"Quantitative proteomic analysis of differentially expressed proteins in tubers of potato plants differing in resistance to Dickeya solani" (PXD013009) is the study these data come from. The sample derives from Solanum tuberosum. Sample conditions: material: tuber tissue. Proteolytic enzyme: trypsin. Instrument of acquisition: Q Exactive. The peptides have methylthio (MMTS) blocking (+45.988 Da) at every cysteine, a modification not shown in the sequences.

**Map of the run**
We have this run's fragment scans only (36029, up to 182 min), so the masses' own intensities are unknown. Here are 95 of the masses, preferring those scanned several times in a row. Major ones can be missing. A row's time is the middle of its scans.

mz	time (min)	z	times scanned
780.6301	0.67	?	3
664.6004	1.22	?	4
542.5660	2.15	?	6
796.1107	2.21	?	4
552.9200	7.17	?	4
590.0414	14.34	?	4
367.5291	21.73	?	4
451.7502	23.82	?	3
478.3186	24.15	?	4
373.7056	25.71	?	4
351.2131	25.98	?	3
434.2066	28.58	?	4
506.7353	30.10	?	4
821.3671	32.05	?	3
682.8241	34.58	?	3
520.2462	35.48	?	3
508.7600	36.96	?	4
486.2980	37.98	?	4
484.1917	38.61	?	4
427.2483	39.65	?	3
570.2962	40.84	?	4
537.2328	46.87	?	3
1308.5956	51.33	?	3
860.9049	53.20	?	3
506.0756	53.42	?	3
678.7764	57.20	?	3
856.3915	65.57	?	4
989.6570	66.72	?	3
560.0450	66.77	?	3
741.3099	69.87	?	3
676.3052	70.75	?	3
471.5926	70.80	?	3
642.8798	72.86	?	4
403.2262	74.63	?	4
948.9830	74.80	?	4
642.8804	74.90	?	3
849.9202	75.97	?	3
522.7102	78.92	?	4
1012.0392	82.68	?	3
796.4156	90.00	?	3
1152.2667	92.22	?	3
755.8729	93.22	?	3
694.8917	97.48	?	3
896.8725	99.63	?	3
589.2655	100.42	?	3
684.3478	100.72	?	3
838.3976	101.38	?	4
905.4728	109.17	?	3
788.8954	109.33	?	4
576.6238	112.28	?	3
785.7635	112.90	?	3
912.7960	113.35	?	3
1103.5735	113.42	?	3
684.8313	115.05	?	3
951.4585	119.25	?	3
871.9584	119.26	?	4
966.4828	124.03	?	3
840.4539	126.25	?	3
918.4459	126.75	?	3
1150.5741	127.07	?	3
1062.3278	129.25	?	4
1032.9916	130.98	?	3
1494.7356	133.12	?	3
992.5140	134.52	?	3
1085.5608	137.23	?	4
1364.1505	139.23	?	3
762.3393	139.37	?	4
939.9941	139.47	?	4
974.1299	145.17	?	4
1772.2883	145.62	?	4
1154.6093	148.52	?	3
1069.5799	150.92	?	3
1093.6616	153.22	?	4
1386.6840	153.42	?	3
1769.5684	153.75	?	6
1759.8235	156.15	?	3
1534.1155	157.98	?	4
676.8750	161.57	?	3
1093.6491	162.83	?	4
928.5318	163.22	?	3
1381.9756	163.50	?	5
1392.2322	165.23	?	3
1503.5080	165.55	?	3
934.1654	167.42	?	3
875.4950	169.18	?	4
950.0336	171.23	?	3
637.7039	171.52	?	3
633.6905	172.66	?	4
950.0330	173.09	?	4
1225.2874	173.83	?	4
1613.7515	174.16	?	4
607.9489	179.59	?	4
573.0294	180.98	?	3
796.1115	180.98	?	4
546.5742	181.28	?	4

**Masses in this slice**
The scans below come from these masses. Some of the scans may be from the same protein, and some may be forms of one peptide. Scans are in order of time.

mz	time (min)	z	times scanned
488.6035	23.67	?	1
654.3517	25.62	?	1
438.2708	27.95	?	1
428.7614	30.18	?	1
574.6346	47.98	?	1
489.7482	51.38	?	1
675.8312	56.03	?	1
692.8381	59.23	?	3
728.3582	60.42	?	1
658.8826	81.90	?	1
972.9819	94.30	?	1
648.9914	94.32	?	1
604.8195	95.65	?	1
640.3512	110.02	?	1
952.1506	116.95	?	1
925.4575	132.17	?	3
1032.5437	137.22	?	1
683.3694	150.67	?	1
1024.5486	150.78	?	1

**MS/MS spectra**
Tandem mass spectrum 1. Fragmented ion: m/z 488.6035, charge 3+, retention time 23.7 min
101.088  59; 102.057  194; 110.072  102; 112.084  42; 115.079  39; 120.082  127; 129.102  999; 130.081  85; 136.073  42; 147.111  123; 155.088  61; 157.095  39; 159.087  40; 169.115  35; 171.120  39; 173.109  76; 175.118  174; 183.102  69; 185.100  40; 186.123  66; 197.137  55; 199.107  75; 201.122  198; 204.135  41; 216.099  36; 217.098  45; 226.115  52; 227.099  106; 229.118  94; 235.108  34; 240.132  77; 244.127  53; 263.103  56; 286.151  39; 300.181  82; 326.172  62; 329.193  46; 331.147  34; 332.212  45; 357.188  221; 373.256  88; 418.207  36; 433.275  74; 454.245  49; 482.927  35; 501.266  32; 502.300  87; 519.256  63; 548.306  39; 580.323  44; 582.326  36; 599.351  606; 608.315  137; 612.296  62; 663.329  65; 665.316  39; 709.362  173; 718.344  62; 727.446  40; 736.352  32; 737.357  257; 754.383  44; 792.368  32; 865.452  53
Peptide call: REAPPGEKPEVVR
ID confidence: 99%
Other contenders: none in contention
From: 40S ribosomal protein S15-like (Q2XTB6)
Assignments:
Imm-E	102.057
y1	175.118
b2	286.151
y5(2+)	300.181
internal-PEV	326.172
a3	329.193
b3	357.188
y3	373.256
b4	454.245
prec-NH3(3+)	482.927
y4	502.300
a6	580.323
y5-NH3	582.326
y5	599.351
b6	608.315
a7	709.362
y6	727.446
b7	737.357
b8	865.452

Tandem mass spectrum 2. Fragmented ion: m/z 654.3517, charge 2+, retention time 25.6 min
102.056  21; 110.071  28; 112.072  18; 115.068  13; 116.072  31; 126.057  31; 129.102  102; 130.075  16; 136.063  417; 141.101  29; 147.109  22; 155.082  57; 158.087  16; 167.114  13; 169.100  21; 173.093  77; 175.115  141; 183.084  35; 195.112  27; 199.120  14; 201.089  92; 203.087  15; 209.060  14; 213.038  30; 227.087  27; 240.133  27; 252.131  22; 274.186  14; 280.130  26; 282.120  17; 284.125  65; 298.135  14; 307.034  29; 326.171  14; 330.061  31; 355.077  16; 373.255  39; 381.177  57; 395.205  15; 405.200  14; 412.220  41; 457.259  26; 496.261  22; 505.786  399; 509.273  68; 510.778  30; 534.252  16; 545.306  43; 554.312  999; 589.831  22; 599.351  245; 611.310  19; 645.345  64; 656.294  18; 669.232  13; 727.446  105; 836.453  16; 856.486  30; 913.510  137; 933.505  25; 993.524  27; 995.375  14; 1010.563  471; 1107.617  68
Against scan 1, this peptide measures about 156.10 Da lighter. Recurring here: that scan's y3, y5 and y6. Moved by the same mass: scan 1's b3 to 201.089 (b2 here).
Peptide call: EAPPGEKPEVVR
ID confidence: 99%
Other contenders: none in contention
From: 40S ribosomal protein S15-like (Q2XTB6)
Assignments:
a1	102.056
internal-PG	155.082
a2	173.093
internal-PP	195.112
b2	201.089
y2	274.186
b3-H2O	280.130
internal-PGE	284.125
internal-PEV	326.171
y3	373.255
internal-PPGE	381.177
internal-PGEK	412.220
y8(2+)	457.259
y9(2+)	505.786
internal-PPGEK	509.273
y10-H2O(2+)	545.306
y10(2+)	554.312
y11(2+)	589.831
y5	599.351
prec-H2O(2+)	645.345
y6	727.446
y7	856.486
y8	913.510
y9	1010.563
y10	1107.617

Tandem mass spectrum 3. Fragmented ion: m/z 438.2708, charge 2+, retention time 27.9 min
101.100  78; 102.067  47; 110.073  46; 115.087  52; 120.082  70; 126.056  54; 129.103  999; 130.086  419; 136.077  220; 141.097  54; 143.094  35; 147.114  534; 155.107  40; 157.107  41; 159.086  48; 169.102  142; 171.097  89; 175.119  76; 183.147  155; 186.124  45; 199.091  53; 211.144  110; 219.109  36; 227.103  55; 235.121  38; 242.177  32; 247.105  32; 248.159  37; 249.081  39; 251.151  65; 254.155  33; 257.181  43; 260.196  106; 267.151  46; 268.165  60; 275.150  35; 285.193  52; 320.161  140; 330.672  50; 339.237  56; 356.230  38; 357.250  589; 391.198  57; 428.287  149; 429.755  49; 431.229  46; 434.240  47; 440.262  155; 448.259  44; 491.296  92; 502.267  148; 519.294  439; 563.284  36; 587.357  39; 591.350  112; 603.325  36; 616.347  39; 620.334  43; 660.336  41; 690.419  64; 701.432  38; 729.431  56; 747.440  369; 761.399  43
Peptide call: KGVYAPLK
ID confidence: 99%
Other contenders: none in contention
From: protein disulfide-isomerase (KY290_031717, A0ABQ7UA10)
Assignments:
y1-H2O	129.103
y1-NH3	130.086
Imm-Y	136.077
y1	147.114
b2	186.124
internal-PL	211.144
y2	260.196
b3-NH3	268.165
b3	285.193
internal-GVY	320.161
y3-H2O	339.237
y3	357.250
internal-GVYA	391.198
y4	428.287
prec-NH3(2+)	429.755
b4-NH3	431.229
b4	448.259
a5	491.296
b5-NH3	502.267
b5	519.294
y5	591.350
b6	616.347
y6	690.419
a7	701.432
b7	729.431
y7	747.440

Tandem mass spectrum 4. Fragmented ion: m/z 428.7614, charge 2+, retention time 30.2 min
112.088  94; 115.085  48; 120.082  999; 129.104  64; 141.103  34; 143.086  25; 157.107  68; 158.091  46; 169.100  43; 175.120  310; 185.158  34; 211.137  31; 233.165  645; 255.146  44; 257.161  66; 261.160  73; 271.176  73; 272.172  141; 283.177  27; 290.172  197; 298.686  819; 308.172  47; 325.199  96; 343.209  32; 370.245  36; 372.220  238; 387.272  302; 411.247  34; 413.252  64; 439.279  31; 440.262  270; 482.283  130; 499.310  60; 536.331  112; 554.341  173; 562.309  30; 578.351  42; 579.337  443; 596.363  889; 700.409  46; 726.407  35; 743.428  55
Peptide call: LFPARPR
ID confidence: 98%
Other contenders: none in contention
From: 40S ribosomal protein S15-like (Q2XTB6)
Assignments:
Imm-R-NH3	112.088
Imm-F	120.082
y1-NH3	158.091
y1	175.120
a2	233.165
y2-NH3	255.146
b2	261.160
y2	272.172
y5-NH3(2+)	290.172
y5(2+)	298.686
internal-PAR	325.199
y6(2+)	372.220
y4-NH3	482.283
y4	499.310
y5-NH3	579.337
y5	596.363
y6-NH3	726.407
y6	743.428

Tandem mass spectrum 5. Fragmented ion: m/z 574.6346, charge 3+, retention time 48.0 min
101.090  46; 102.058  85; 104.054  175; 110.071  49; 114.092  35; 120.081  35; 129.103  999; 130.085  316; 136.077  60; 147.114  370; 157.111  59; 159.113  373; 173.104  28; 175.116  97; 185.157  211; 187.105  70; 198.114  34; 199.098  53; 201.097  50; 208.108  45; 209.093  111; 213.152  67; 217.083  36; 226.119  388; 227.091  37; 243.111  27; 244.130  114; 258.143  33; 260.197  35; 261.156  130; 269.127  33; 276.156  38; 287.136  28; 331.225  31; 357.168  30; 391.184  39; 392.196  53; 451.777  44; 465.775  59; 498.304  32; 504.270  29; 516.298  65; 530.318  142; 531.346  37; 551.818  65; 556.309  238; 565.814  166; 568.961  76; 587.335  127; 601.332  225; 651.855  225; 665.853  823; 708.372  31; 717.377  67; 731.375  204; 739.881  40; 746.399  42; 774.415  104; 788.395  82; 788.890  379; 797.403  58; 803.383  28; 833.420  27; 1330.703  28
Peptide call: LLESKRMLETEMNK
ID confidence: 35%
Other contenders: none in contention
From: PH domain-containing protein (KY290_035408, A0ABQ7U6C0), if the peptide is right
Assignments:
Imm-M	104.054
y1-H2O	129.103
y1-NH3	130.085
y1	147.114
y2-NH3	244.130
y2	261.156
y3	392.196
prec-NH3(3+)	568.961
b10(2+)	601.332
b11(2+)	665.853
b12(2+)	731.375
b13(2+)	788.395
b11	1330.703

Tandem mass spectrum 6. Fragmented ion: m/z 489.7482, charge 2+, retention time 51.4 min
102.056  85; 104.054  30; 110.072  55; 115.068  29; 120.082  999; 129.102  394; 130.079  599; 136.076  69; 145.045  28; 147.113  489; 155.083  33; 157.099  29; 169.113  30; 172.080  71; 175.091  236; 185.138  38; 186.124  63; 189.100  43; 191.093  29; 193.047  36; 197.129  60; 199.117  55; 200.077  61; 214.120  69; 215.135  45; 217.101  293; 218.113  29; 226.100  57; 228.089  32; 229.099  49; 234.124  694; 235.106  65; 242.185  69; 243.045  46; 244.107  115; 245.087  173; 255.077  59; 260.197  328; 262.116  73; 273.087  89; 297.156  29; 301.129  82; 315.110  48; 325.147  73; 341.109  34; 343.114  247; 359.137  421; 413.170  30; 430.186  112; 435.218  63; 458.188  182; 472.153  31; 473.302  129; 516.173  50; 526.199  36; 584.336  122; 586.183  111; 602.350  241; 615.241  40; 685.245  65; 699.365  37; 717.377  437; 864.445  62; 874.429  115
Peptide call: NFDENVLK
ID confidence: 99%
Other contenders: none in contention
From: protein disulfide-isomerase (KY290_031717, A0ABQ7UA10)
Assignments:
Imm-E	102.056
Imm-F	120.082
y1-H2O	129.102
y1	147.113
internal-NV-CO	186.124
internal-NV	214.120
a2	234.124
y2-H2O	242.185
b2-H2O	244.107
y2	260.197
b2	262.116
b3-H2O	359.137
internal-DENV	458.188
y5-H2O	584.336
y5	602.350
y6-H2O	699.365
y6	717.377
y7	864.445

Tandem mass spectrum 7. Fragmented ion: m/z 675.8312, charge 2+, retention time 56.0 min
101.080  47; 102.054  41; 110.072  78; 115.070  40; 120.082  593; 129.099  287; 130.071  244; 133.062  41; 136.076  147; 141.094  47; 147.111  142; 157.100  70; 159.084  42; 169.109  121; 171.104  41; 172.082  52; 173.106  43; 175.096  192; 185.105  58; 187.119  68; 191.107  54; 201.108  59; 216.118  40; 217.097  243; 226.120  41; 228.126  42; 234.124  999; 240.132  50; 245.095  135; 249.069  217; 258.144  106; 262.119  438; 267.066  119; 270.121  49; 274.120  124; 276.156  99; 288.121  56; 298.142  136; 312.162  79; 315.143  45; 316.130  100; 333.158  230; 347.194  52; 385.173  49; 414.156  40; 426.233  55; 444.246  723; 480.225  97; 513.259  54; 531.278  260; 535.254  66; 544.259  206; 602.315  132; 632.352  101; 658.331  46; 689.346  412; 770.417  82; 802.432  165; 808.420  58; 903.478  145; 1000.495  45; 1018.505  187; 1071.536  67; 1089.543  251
Peptide call: NFADTLSASPAEK
ID confidence: 99%
Other contenders: none in contention
From: FAS1 domain-containing protein (KY290_011122, A0ABQ7W1S1)
Assignments:
Imm-E	102.054
Imm-F	120.082
y1	147.111
a2	234.124
b2-NH3	245.095
y2-H2O	258.144
b2	262.119
y2	276.156
internal-ADT	288.121
internal-PAE	298.142
b3-H2O	315.143
b3-NH3	316.130
b3	333.158
y3	347.194
internal-SPAE	385.173
y4-H2O	426.233
y4	444.246
y5	531.278
y6	602.315
y7	689.346
y8	802.432
y9	903.478
y10-H2O	1000.495
y10	1018.505
y11-H2O	1071.536
y11	1089.543

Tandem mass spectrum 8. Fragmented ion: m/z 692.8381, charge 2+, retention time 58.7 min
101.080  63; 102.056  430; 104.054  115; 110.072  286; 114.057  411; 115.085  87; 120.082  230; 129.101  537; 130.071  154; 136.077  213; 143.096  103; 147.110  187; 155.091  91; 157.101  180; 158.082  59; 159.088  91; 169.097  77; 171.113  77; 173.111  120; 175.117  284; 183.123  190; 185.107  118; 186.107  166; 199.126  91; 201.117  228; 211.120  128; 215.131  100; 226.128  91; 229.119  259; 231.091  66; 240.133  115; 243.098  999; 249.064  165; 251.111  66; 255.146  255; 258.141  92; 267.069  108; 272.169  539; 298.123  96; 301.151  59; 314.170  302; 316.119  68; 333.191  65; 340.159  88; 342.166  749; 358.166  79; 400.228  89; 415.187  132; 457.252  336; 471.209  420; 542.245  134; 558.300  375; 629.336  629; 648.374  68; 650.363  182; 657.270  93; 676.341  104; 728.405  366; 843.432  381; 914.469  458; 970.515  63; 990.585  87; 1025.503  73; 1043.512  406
Peptide call: [Acetyl]-AEVEADVATGQPR
ID confidence: 99%
Other contenders: none in contention
From: a variant or close relative of 40S ribosomal protein S15-like (Q2XTB6)
Assignments:
Imm-E	102.056
b1	114.057
internal-VA	171.113
y1	175.117
internal-EV	229.119
b2	243.098
y2-NH3	255.146
y2	272.169
a3	314.170
b3	342.166
y3	400.228
y4	457.252
b4	471.209
b5	542.245
y5	558.300
y6	629.336
b6	657.270
y7	728.405
y8	843.432
y9	914.469
y10-H2O	1025.503
y10	1043.512

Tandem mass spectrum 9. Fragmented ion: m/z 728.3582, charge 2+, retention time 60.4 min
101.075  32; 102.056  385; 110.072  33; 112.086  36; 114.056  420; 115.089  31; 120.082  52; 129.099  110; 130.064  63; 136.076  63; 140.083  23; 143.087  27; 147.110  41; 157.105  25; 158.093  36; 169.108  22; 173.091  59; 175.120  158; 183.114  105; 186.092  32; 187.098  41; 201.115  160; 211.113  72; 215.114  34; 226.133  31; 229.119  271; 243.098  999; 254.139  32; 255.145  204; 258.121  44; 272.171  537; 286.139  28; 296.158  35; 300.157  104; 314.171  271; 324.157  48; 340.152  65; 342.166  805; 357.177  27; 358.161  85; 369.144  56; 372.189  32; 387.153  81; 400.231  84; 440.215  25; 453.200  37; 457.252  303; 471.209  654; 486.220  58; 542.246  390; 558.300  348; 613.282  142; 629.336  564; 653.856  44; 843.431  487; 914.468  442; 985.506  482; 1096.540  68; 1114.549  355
Peptide call: [Acetyl]-AEVEAADVATGQPR
ID confidence: 99%
Other contenders: none in contention
From: 40S ribosomal protein S15-like (Q2XTB6)
Assignments:
Imm-E	102.056
Imm-R-NH3	112.086
b1	114.056
y1-NH3	158.093
internal-AT	173.091
y1	175.120
internal-EV	229.119
b2	243.098
y2-NH3	255.145
y2	272.171
internal-ADV	286.139
internal-VEA	300.157
a3	314.171
b3-H2O	324.157
internal-EVE-H2O	340.152
b3	342.166
internal-AADV	357.177
internal-EVE	358.161
internal-EAAD	387.153
y3	400.231
b4-H2O	453.200
y4	457.252
b4	471.209
b5	542.246
y5	558.300
b6	613.282
y6	629.336
y8	843.431
y9	914.468
y10	985.506
y11-H2O	1096.540
y11	1114.549

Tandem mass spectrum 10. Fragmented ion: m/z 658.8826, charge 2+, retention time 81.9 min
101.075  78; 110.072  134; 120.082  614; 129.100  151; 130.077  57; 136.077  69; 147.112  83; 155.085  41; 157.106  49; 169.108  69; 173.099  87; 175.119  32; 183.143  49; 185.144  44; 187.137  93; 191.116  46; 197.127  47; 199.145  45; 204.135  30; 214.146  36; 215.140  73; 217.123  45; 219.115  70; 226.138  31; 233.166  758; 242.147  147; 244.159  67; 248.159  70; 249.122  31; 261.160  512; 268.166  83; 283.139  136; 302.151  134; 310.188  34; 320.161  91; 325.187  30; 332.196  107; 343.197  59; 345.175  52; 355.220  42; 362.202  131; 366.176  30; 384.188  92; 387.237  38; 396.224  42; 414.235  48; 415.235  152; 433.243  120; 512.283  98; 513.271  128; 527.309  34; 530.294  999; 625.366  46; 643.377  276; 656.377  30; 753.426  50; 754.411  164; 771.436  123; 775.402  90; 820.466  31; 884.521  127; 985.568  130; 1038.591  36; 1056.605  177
Peptide call: IFATLQLPANTK
ID confidence: 99%
Other contenders: none in contention
From: DOMON domain-containing protein (KY290_036885, A0ABQ7TUK9)
Assignments:
Imm-F	120.082
y1	147.112
internal-FA-CO	191.116
internal-TL-H2O	197.127
internal-TL	215.140
internal-FA	219.115
a2	233.166
y2	248.159
b2	261.160
internal-PAN	283.139
internal-FAT-H2O	302.151
internal-FAT	320.161
internal-TLQ-H2O	325.187
b3	332.196
internal-TLQ	343.197
y3-NH3	345.175
y3	362.202
internal-PANT	384.188
internal-LPAN	396.224
internal-ATLQ	414.235
b4-H2O	415.235
b4	433.243
y5-H2O	512.283
y5-NH3	513.271
y5	530.294
y6-H2O	625.366
y6	643.377
b6-H2O	656.377
y7-H2O	753.426
y7-NH3	754.411
y7	771.436
b8	884.521
y9	985.568
y10-H2O	1038.591
y10	1056.605

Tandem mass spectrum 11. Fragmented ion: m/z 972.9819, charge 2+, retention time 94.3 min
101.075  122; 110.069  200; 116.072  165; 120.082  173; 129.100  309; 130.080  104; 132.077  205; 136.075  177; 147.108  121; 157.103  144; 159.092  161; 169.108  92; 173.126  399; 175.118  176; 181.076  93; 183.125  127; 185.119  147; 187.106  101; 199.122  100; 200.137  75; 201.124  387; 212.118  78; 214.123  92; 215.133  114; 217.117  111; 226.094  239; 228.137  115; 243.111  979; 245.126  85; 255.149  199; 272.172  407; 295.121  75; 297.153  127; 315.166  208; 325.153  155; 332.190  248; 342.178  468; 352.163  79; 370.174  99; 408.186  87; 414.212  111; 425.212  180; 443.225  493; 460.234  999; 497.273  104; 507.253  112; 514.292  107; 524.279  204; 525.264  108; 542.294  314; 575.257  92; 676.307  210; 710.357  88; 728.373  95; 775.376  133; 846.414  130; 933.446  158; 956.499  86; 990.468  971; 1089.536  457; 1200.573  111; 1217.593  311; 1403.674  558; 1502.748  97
Peptide call: TVNQVWQVGSAVTDGMPR
ID confidence: 99%
Other contenders: none in contention
From: DOMON domain-containing protein (KY290_036885, A0ABQ7TUK9)
Assignments:
Imm-W	159.092
a2	173.126
y1	175.118
b2	201.124
internal-NQ	243.111
y2	272.172
b3-H2O	297.153
b3	315.166
internal-VNQ	342.178
internal-QVW	414.212
b4-H2O	425.212
b4	443.225
y4	460.234
b5-H2O	524.279
b5-NH3	525.264
b5	542.294
y5	575.257
y6	676.307
b6-H2O	710.357
b6	728.373
y7	775.376
y8	846.414
y9	933.446
y10	990.468
y11	1089.536
y12-NH3	1200.573
y12	1217.593
y13	1403.674
y14	1502.748

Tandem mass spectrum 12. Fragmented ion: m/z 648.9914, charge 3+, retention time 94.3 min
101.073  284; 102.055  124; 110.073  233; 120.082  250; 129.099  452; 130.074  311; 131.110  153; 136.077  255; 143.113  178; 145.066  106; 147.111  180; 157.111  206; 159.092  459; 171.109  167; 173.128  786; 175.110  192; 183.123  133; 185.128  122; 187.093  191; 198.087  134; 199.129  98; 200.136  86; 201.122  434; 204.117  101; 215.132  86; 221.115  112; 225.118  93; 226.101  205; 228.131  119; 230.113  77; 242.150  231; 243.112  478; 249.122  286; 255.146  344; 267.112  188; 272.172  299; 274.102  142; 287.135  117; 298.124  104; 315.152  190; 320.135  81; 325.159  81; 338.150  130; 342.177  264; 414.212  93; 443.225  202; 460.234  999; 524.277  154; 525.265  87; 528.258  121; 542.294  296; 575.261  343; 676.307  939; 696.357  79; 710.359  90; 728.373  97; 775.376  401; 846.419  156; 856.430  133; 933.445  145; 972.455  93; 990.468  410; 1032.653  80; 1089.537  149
The same neutral mass as scan 11, in a different charge state and at about the same time. Shared peaks include scan 11's y4, y5, y6, y7, y8, y9, y10 and y11.
Peptide call: TVNQVWQVGSAVTDGMPR
ID confidence: 99%
Other contenders: none in contention
From: DOMON domain-containing protein (KY290_036885, A0ABQ7TUK9)
Assignments:
Imm-W	159.092
a2	173.128
b2	201.122
y2-NH3	255.146
y2	272.172
internal-TDG	274.102
internal-VNQ	342.177
internal-QVW	414.212
b4	443.225
y4	460.234
b5-NH3	525.265
internal-NQVW	528.258
b5	542.294
y5	575.261
y6	676.307
b6-H2O	710.359
b6	728.373
y7	775.376
y8	846.419
b7	856.430
y9	933.445
y10-H2O	972.455
y10	990.468
y11	1089.537

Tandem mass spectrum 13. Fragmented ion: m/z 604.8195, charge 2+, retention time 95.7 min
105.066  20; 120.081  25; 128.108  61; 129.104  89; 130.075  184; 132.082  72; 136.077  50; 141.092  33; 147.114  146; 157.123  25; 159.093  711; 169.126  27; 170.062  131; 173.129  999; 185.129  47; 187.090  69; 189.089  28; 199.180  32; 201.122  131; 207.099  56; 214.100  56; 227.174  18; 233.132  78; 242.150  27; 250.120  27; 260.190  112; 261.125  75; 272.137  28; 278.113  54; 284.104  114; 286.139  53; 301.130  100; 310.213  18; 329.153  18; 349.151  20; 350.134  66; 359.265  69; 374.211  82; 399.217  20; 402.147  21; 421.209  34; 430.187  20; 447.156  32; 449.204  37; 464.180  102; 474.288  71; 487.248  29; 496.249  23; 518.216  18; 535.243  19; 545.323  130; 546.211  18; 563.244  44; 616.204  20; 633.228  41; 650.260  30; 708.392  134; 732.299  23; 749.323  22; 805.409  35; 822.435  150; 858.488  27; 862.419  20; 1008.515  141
Peptide call: SIWNYADVIK
ID confidence: 99%
Other contenders: none in contention
From: fructokinase (KY290_030272, A0ABQ7UN24)
Assignments:
y1-H2O	129.104
Imm-Y	136.077
y1	147.114
Imm-W	159.093
a2	173.129
b2	201.122
internal-NY-CO	250.120
internal-NY	278.113
internal-ADV	286.139
internal-WN	301.130
internal-NYA	349.151
internal-YAD	350.134
y3	359.265
internal-YADV	449.204
internal-NYAD	464.180
y4	474.288
y8-NH3(2+)	496.249
y5	545.323
y6	708.392
y7-NH3	805.409
y7	822.435
y8	1008.515

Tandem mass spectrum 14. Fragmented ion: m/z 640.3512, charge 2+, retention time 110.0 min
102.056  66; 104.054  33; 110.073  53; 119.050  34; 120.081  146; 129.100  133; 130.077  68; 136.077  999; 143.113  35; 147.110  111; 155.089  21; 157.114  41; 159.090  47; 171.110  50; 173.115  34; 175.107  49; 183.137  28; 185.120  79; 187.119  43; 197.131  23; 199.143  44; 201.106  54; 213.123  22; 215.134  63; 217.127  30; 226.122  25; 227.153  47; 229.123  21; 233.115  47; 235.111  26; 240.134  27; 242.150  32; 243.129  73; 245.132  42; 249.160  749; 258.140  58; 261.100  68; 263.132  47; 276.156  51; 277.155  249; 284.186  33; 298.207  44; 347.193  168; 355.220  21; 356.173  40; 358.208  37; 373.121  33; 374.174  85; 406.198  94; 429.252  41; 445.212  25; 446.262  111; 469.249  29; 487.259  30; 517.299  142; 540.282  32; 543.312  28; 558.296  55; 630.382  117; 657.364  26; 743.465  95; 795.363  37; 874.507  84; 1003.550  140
Peptide call: YLEMLLAVAEK
ID confidence: 99%
Other contenders: none in contention
From: protein disulfide-isomerase (KY290_031717, A0ABQ7UA10)
Assignments:
Imm-E	102.056
Imm-M	104.054
Imm-Y	136.077
internal-AVA	242.150
internal-ML	245.132
a2	249.160
y2	276.156
b2	277.155
y3	347.193
internal-LEM	374.174
b3	406.198
internal-MLLA	429.252
y4	446.262
internal-LEML	487.259
y5	517.299
y6	630.382
y7	743.465
y8	874.507
y9	1003.550

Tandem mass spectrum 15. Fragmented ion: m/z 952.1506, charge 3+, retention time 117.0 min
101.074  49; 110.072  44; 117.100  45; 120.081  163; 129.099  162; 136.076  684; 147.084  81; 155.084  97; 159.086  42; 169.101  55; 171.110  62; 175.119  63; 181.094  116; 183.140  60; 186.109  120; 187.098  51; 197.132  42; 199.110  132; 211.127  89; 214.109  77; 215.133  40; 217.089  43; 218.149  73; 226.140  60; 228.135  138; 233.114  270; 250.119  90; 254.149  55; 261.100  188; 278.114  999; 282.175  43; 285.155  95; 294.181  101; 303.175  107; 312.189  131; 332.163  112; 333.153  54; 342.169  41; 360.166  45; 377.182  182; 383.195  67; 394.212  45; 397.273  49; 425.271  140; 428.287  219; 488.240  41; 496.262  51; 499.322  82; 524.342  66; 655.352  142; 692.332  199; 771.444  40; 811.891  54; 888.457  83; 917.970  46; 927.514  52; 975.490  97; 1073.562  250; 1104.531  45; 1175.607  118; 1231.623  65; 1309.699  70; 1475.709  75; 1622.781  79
Peptide call: YNVQGFPTILVFGADKESPVPYEGAR
ID confidence: 99%
Other contenders: none in contention
From: protein disulfide-isomerase (KY290_031717, A0ABQ7UA10)
Assignments:
Imm-F	120.081
Imm-Y	136.076
y1	175.119
internal-VQ	228.135
a2	250.119
b2	278.114
internal-VQG	285.155
internal-PVP	294.181
y3	303.175
internal-QGF	333.153
b3	377.182
internal-PTILV	524.342
y6	692.332
y15(2+)	811.891
y8	888.457
y17(2+)	917.970
y9	975.490
y20(2+)	1073.562
y10	1104.531
y22(2+)	1175.607
y14	1475.709
y15	1622.781
Further peaks fit a co-eluting peptide: KWETLLLGLGASGSEPGVEGEEIAPLAK/3 at m/z 951.17, with y2 218.149, y4 428.287, y5 499.322, b6 771.444, y9 927.514, y13 1309.699

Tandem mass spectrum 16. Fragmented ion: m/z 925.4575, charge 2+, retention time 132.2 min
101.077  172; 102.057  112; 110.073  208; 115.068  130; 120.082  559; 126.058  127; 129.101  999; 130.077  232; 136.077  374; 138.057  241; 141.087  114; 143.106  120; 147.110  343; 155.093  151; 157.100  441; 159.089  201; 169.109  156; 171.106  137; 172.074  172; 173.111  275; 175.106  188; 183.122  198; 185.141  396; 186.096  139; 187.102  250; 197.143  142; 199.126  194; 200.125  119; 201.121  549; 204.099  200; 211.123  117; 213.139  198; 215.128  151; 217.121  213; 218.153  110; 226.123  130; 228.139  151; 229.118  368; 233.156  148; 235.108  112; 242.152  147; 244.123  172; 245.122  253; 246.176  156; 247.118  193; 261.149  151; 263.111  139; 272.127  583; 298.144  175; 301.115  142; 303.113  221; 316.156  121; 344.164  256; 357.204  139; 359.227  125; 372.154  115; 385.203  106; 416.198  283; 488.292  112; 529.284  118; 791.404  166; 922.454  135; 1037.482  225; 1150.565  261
Peptide call: GVDLDSLLDMSTDELVK
ID confidence: 90%
Other contenders: none in contention
From: 40S ribosomal protein S15-like (Q2XTB6)
Assignments:
a2	129.101
b2	157.100
b3	272.127
b4	385.203
y7	791.404
y8	922.454
y9	1037.482
y10	1150.565

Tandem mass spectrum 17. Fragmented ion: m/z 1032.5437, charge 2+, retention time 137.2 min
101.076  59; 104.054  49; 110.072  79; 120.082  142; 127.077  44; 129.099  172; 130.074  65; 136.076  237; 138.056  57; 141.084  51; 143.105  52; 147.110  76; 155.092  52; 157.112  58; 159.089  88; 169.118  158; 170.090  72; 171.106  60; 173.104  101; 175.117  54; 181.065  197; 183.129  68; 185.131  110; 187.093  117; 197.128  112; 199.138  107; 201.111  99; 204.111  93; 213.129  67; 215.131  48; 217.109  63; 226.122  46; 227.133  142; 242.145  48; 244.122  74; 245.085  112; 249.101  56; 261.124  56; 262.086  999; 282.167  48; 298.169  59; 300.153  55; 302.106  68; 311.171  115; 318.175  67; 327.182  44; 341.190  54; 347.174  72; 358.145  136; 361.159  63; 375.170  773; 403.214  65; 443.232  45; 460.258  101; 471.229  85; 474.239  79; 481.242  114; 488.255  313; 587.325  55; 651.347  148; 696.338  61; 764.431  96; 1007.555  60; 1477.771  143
Peptide call: NM[Oxidation]IIVPEMIGSVIGIYNGK
ID confidence: 99%
Other contenders: none in contention
From: 40S ribosomal protein S15-like (Q2XTB6)
Assignments:
Imm-M	104.054
Imm-Y	136.076
internal-VP	197.128
b2	262.086
b3-CH4SO	311.171
y3	318.175
a3	347.174
b3-NH3	358.145
b3	375.170
a4	460.258
b4-NH3	471.229
y4	481.242
b4	488.255
b5	587.325
y6	651.347
y7	764.431
y10	1007.555
y14	1477.771

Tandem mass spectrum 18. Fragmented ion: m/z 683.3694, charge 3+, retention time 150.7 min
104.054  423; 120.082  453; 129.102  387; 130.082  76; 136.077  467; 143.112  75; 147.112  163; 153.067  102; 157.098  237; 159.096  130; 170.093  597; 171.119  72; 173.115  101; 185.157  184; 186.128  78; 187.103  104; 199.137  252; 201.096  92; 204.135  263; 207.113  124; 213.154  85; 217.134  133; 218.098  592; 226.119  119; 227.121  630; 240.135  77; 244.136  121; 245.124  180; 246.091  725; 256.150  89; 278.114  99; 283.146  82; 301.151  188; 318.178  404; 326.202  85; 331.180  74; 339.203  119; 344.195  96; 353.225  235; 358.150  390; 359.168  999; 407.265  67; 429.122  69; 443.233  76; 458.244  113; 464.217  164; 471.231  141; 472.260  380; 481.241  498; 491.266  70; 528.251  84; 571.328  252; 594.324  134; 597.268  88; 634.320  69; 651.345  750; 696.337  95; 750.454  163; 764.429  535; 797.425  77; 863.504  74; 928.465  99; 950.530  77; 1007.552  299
Relative to scan 17, this peptide measures about 15.99 Da lighter. Shared peaks include scan 17's y3, y4, y6, y7 and y10. Shifted by that mass: that scan's b4 to 472.260, b5 to 571.328.
Peptide call: NMIIVPEMIGSVIGIYNGK
ID confidence: 99%
Other contenders: none in contention
From: 40S ribosomal protein S15-like (Q2XTB6)
Assignments:
Imm-M	104.054
y1-H2O	129.102
Imm-Y	136.077
y1	147.112
y2	204.135
a2	218.098
b2	246.091
internal-YN	278.114
y3-NH3	301.151
y3	318.178
a3	331.180
y4-NH3	464.217
internal-PEMI	471.231
b4	472.260
y4	481.241
internal-PEMIG	528.251
b5	571.328
y5	594.324
y6-NH3	634.320
y6	651.345
y7	764.429
b7	797.425
y8	863.504
b8	928.465
y9	950.530
y10	1007.552

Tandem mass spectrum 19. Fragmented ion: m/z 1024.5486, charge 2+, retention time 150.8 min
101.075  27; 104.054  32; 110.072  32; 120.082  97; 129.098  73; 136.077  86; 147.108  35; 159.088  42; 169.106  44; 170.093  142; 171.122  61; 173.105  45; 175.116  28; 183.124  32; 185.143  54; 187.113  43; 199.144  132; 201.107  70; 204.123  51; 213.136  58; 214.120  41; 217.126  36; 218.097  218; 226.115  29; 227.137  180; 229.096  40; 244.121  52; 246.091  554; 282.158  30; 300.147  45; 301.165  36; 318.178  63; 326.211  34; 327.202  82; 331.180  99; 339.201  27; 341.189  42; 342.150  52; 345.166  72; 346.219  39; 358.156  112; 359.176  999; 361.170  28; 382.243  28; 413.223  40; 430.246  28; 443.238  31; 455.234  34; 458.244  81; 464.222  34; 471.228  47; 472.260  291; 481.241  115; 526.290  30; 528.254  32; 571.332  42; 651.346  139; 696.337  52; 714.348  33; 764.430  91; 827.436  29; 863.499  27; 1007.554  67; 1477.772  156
The same neutral mass as scan 18, in a different charge state and at about the same time. Shared peaks include that scan's b4, b5, y3, y4, y6, y7, y8 and y10.
Peptide call: NMIIVPEMIGSVIGIYNGK
ID confidence: 99%
Other contenders: none in contention
From: 40S ribosomal protein S15-like (Q2XTB6)
Assignments:
Imm-M	104.054
Imm-Y	136.077
a2	218.097
b2	246.091
y3	318.178
a3	331.180
b3-NH3	342.150
b3	359.176
b4-NH3	455.234
internal-PEMI	471.228
b4	472.260
y4	481.241
b5	571.332
y6	651.346
y7	764.430
y8	863.499
y10	1007.554
y14	1477.772

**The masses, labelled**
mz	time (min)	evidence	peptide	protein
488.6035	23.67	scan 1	REAPPGEKPEVVR	40S ribosomal protein S15-like (Q2XTB6)
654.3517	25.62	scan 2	EAPPGEKPEVVR	40S ribosomal protein S15-like (Q2XTB6)
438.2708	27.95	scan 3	KGVYAPLK	protein disulfide-isomerase (A0ABQ7UA10)
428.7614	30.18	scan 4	LFPARPR	40S ribosomal protein S15-like (Q2XTB6)
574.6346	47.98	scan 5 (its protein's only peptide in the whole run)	LLESKRMLETEMNK (only a guess)	PH domain-containing protein (A0ABQ7U6C0), if the peptide is right (rests on one peptide)
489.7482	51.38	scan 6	NFDENVLK	protein disulfide-isomerase (A0ABQ7UA10)
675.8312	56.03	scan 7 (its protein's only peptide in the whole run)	NFADTLSASPAEK	FAS1 domain-containing protein (A0ABQ7W1S1) (rests on one peptide)
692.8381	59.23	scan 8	[Acetyl]-AEVEADVATGQPR	a variant or close relative of 40S ribosomal protein S15-like (Q2XTB6)
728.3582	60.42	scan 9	[Acetyl]-AEVEAADVATGQPR	40S ribosomal protein S15-like (Q2XTB6)
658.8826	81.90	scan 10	IFATLQLPANTK	DOMON domain-containing protein (A0ABQ7TUK9)
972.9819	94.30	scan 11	TVNQVWQVGSAVTDGMPR	DOMON domain-containing protein (A0ABQ7TUK9)
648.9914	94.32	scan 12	TVNQVWQVGSAVTDGMPR	DOMON domain-containing protein (A0ABQ7TUK9)
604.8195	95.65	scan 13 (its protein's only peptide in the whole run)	SIWNYADVIK	fructokinase (A0ABQ7UN24) (rests on one peptide)
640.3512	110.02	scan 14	YLEMLLAVAEK	protein disulfide-isomerase (A0ABQ7UA10)
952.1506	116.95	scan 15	YNVQGFPTILVFGADKESPVPYEGAR	protein disulfide-isomerase (A0ABQ7UA10)
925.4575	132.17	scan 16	GVDLDSLLDMSTDELVK	40S ribosomal protein S15-like (Q2XTB6)
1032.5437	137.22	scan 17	NM[Oxidation]IIVPEMIGSVIGIYNGK	40S ribosomal protein S15-like (Q2XTB6)
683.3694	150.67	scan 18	NMIIVPEMIGSVIGIYNGK	40S ribosomal protein S15-like (Q2XTB6)
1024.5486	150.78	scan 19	NMIIVPEMIGSVIGIYNGK	40S ribosomal protein S15-like (Q2XTB6)

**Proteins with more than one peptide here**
- Scans 1, 2, 4, 8, 9, 16, 17, 18 and 19: 7 peptides of 40S ribosomal protein S15-like (Q2XTB6) or of its close relatives.
- Scans 3, 6, 14 and 15: 4 peptides of protein disulfide-isomerase (KY290_031717, A0ABQ7UA10). These scans cover residues 165-172, 224-249, 309-319 and 359-366 of its 432 residues.
- Scans 10, 11 and 12: 2 peptides of DOMON domain-containing protein (KY290_036885, A0ABQ7TUK9). These scans cover residues 141-170 of its 244 residues.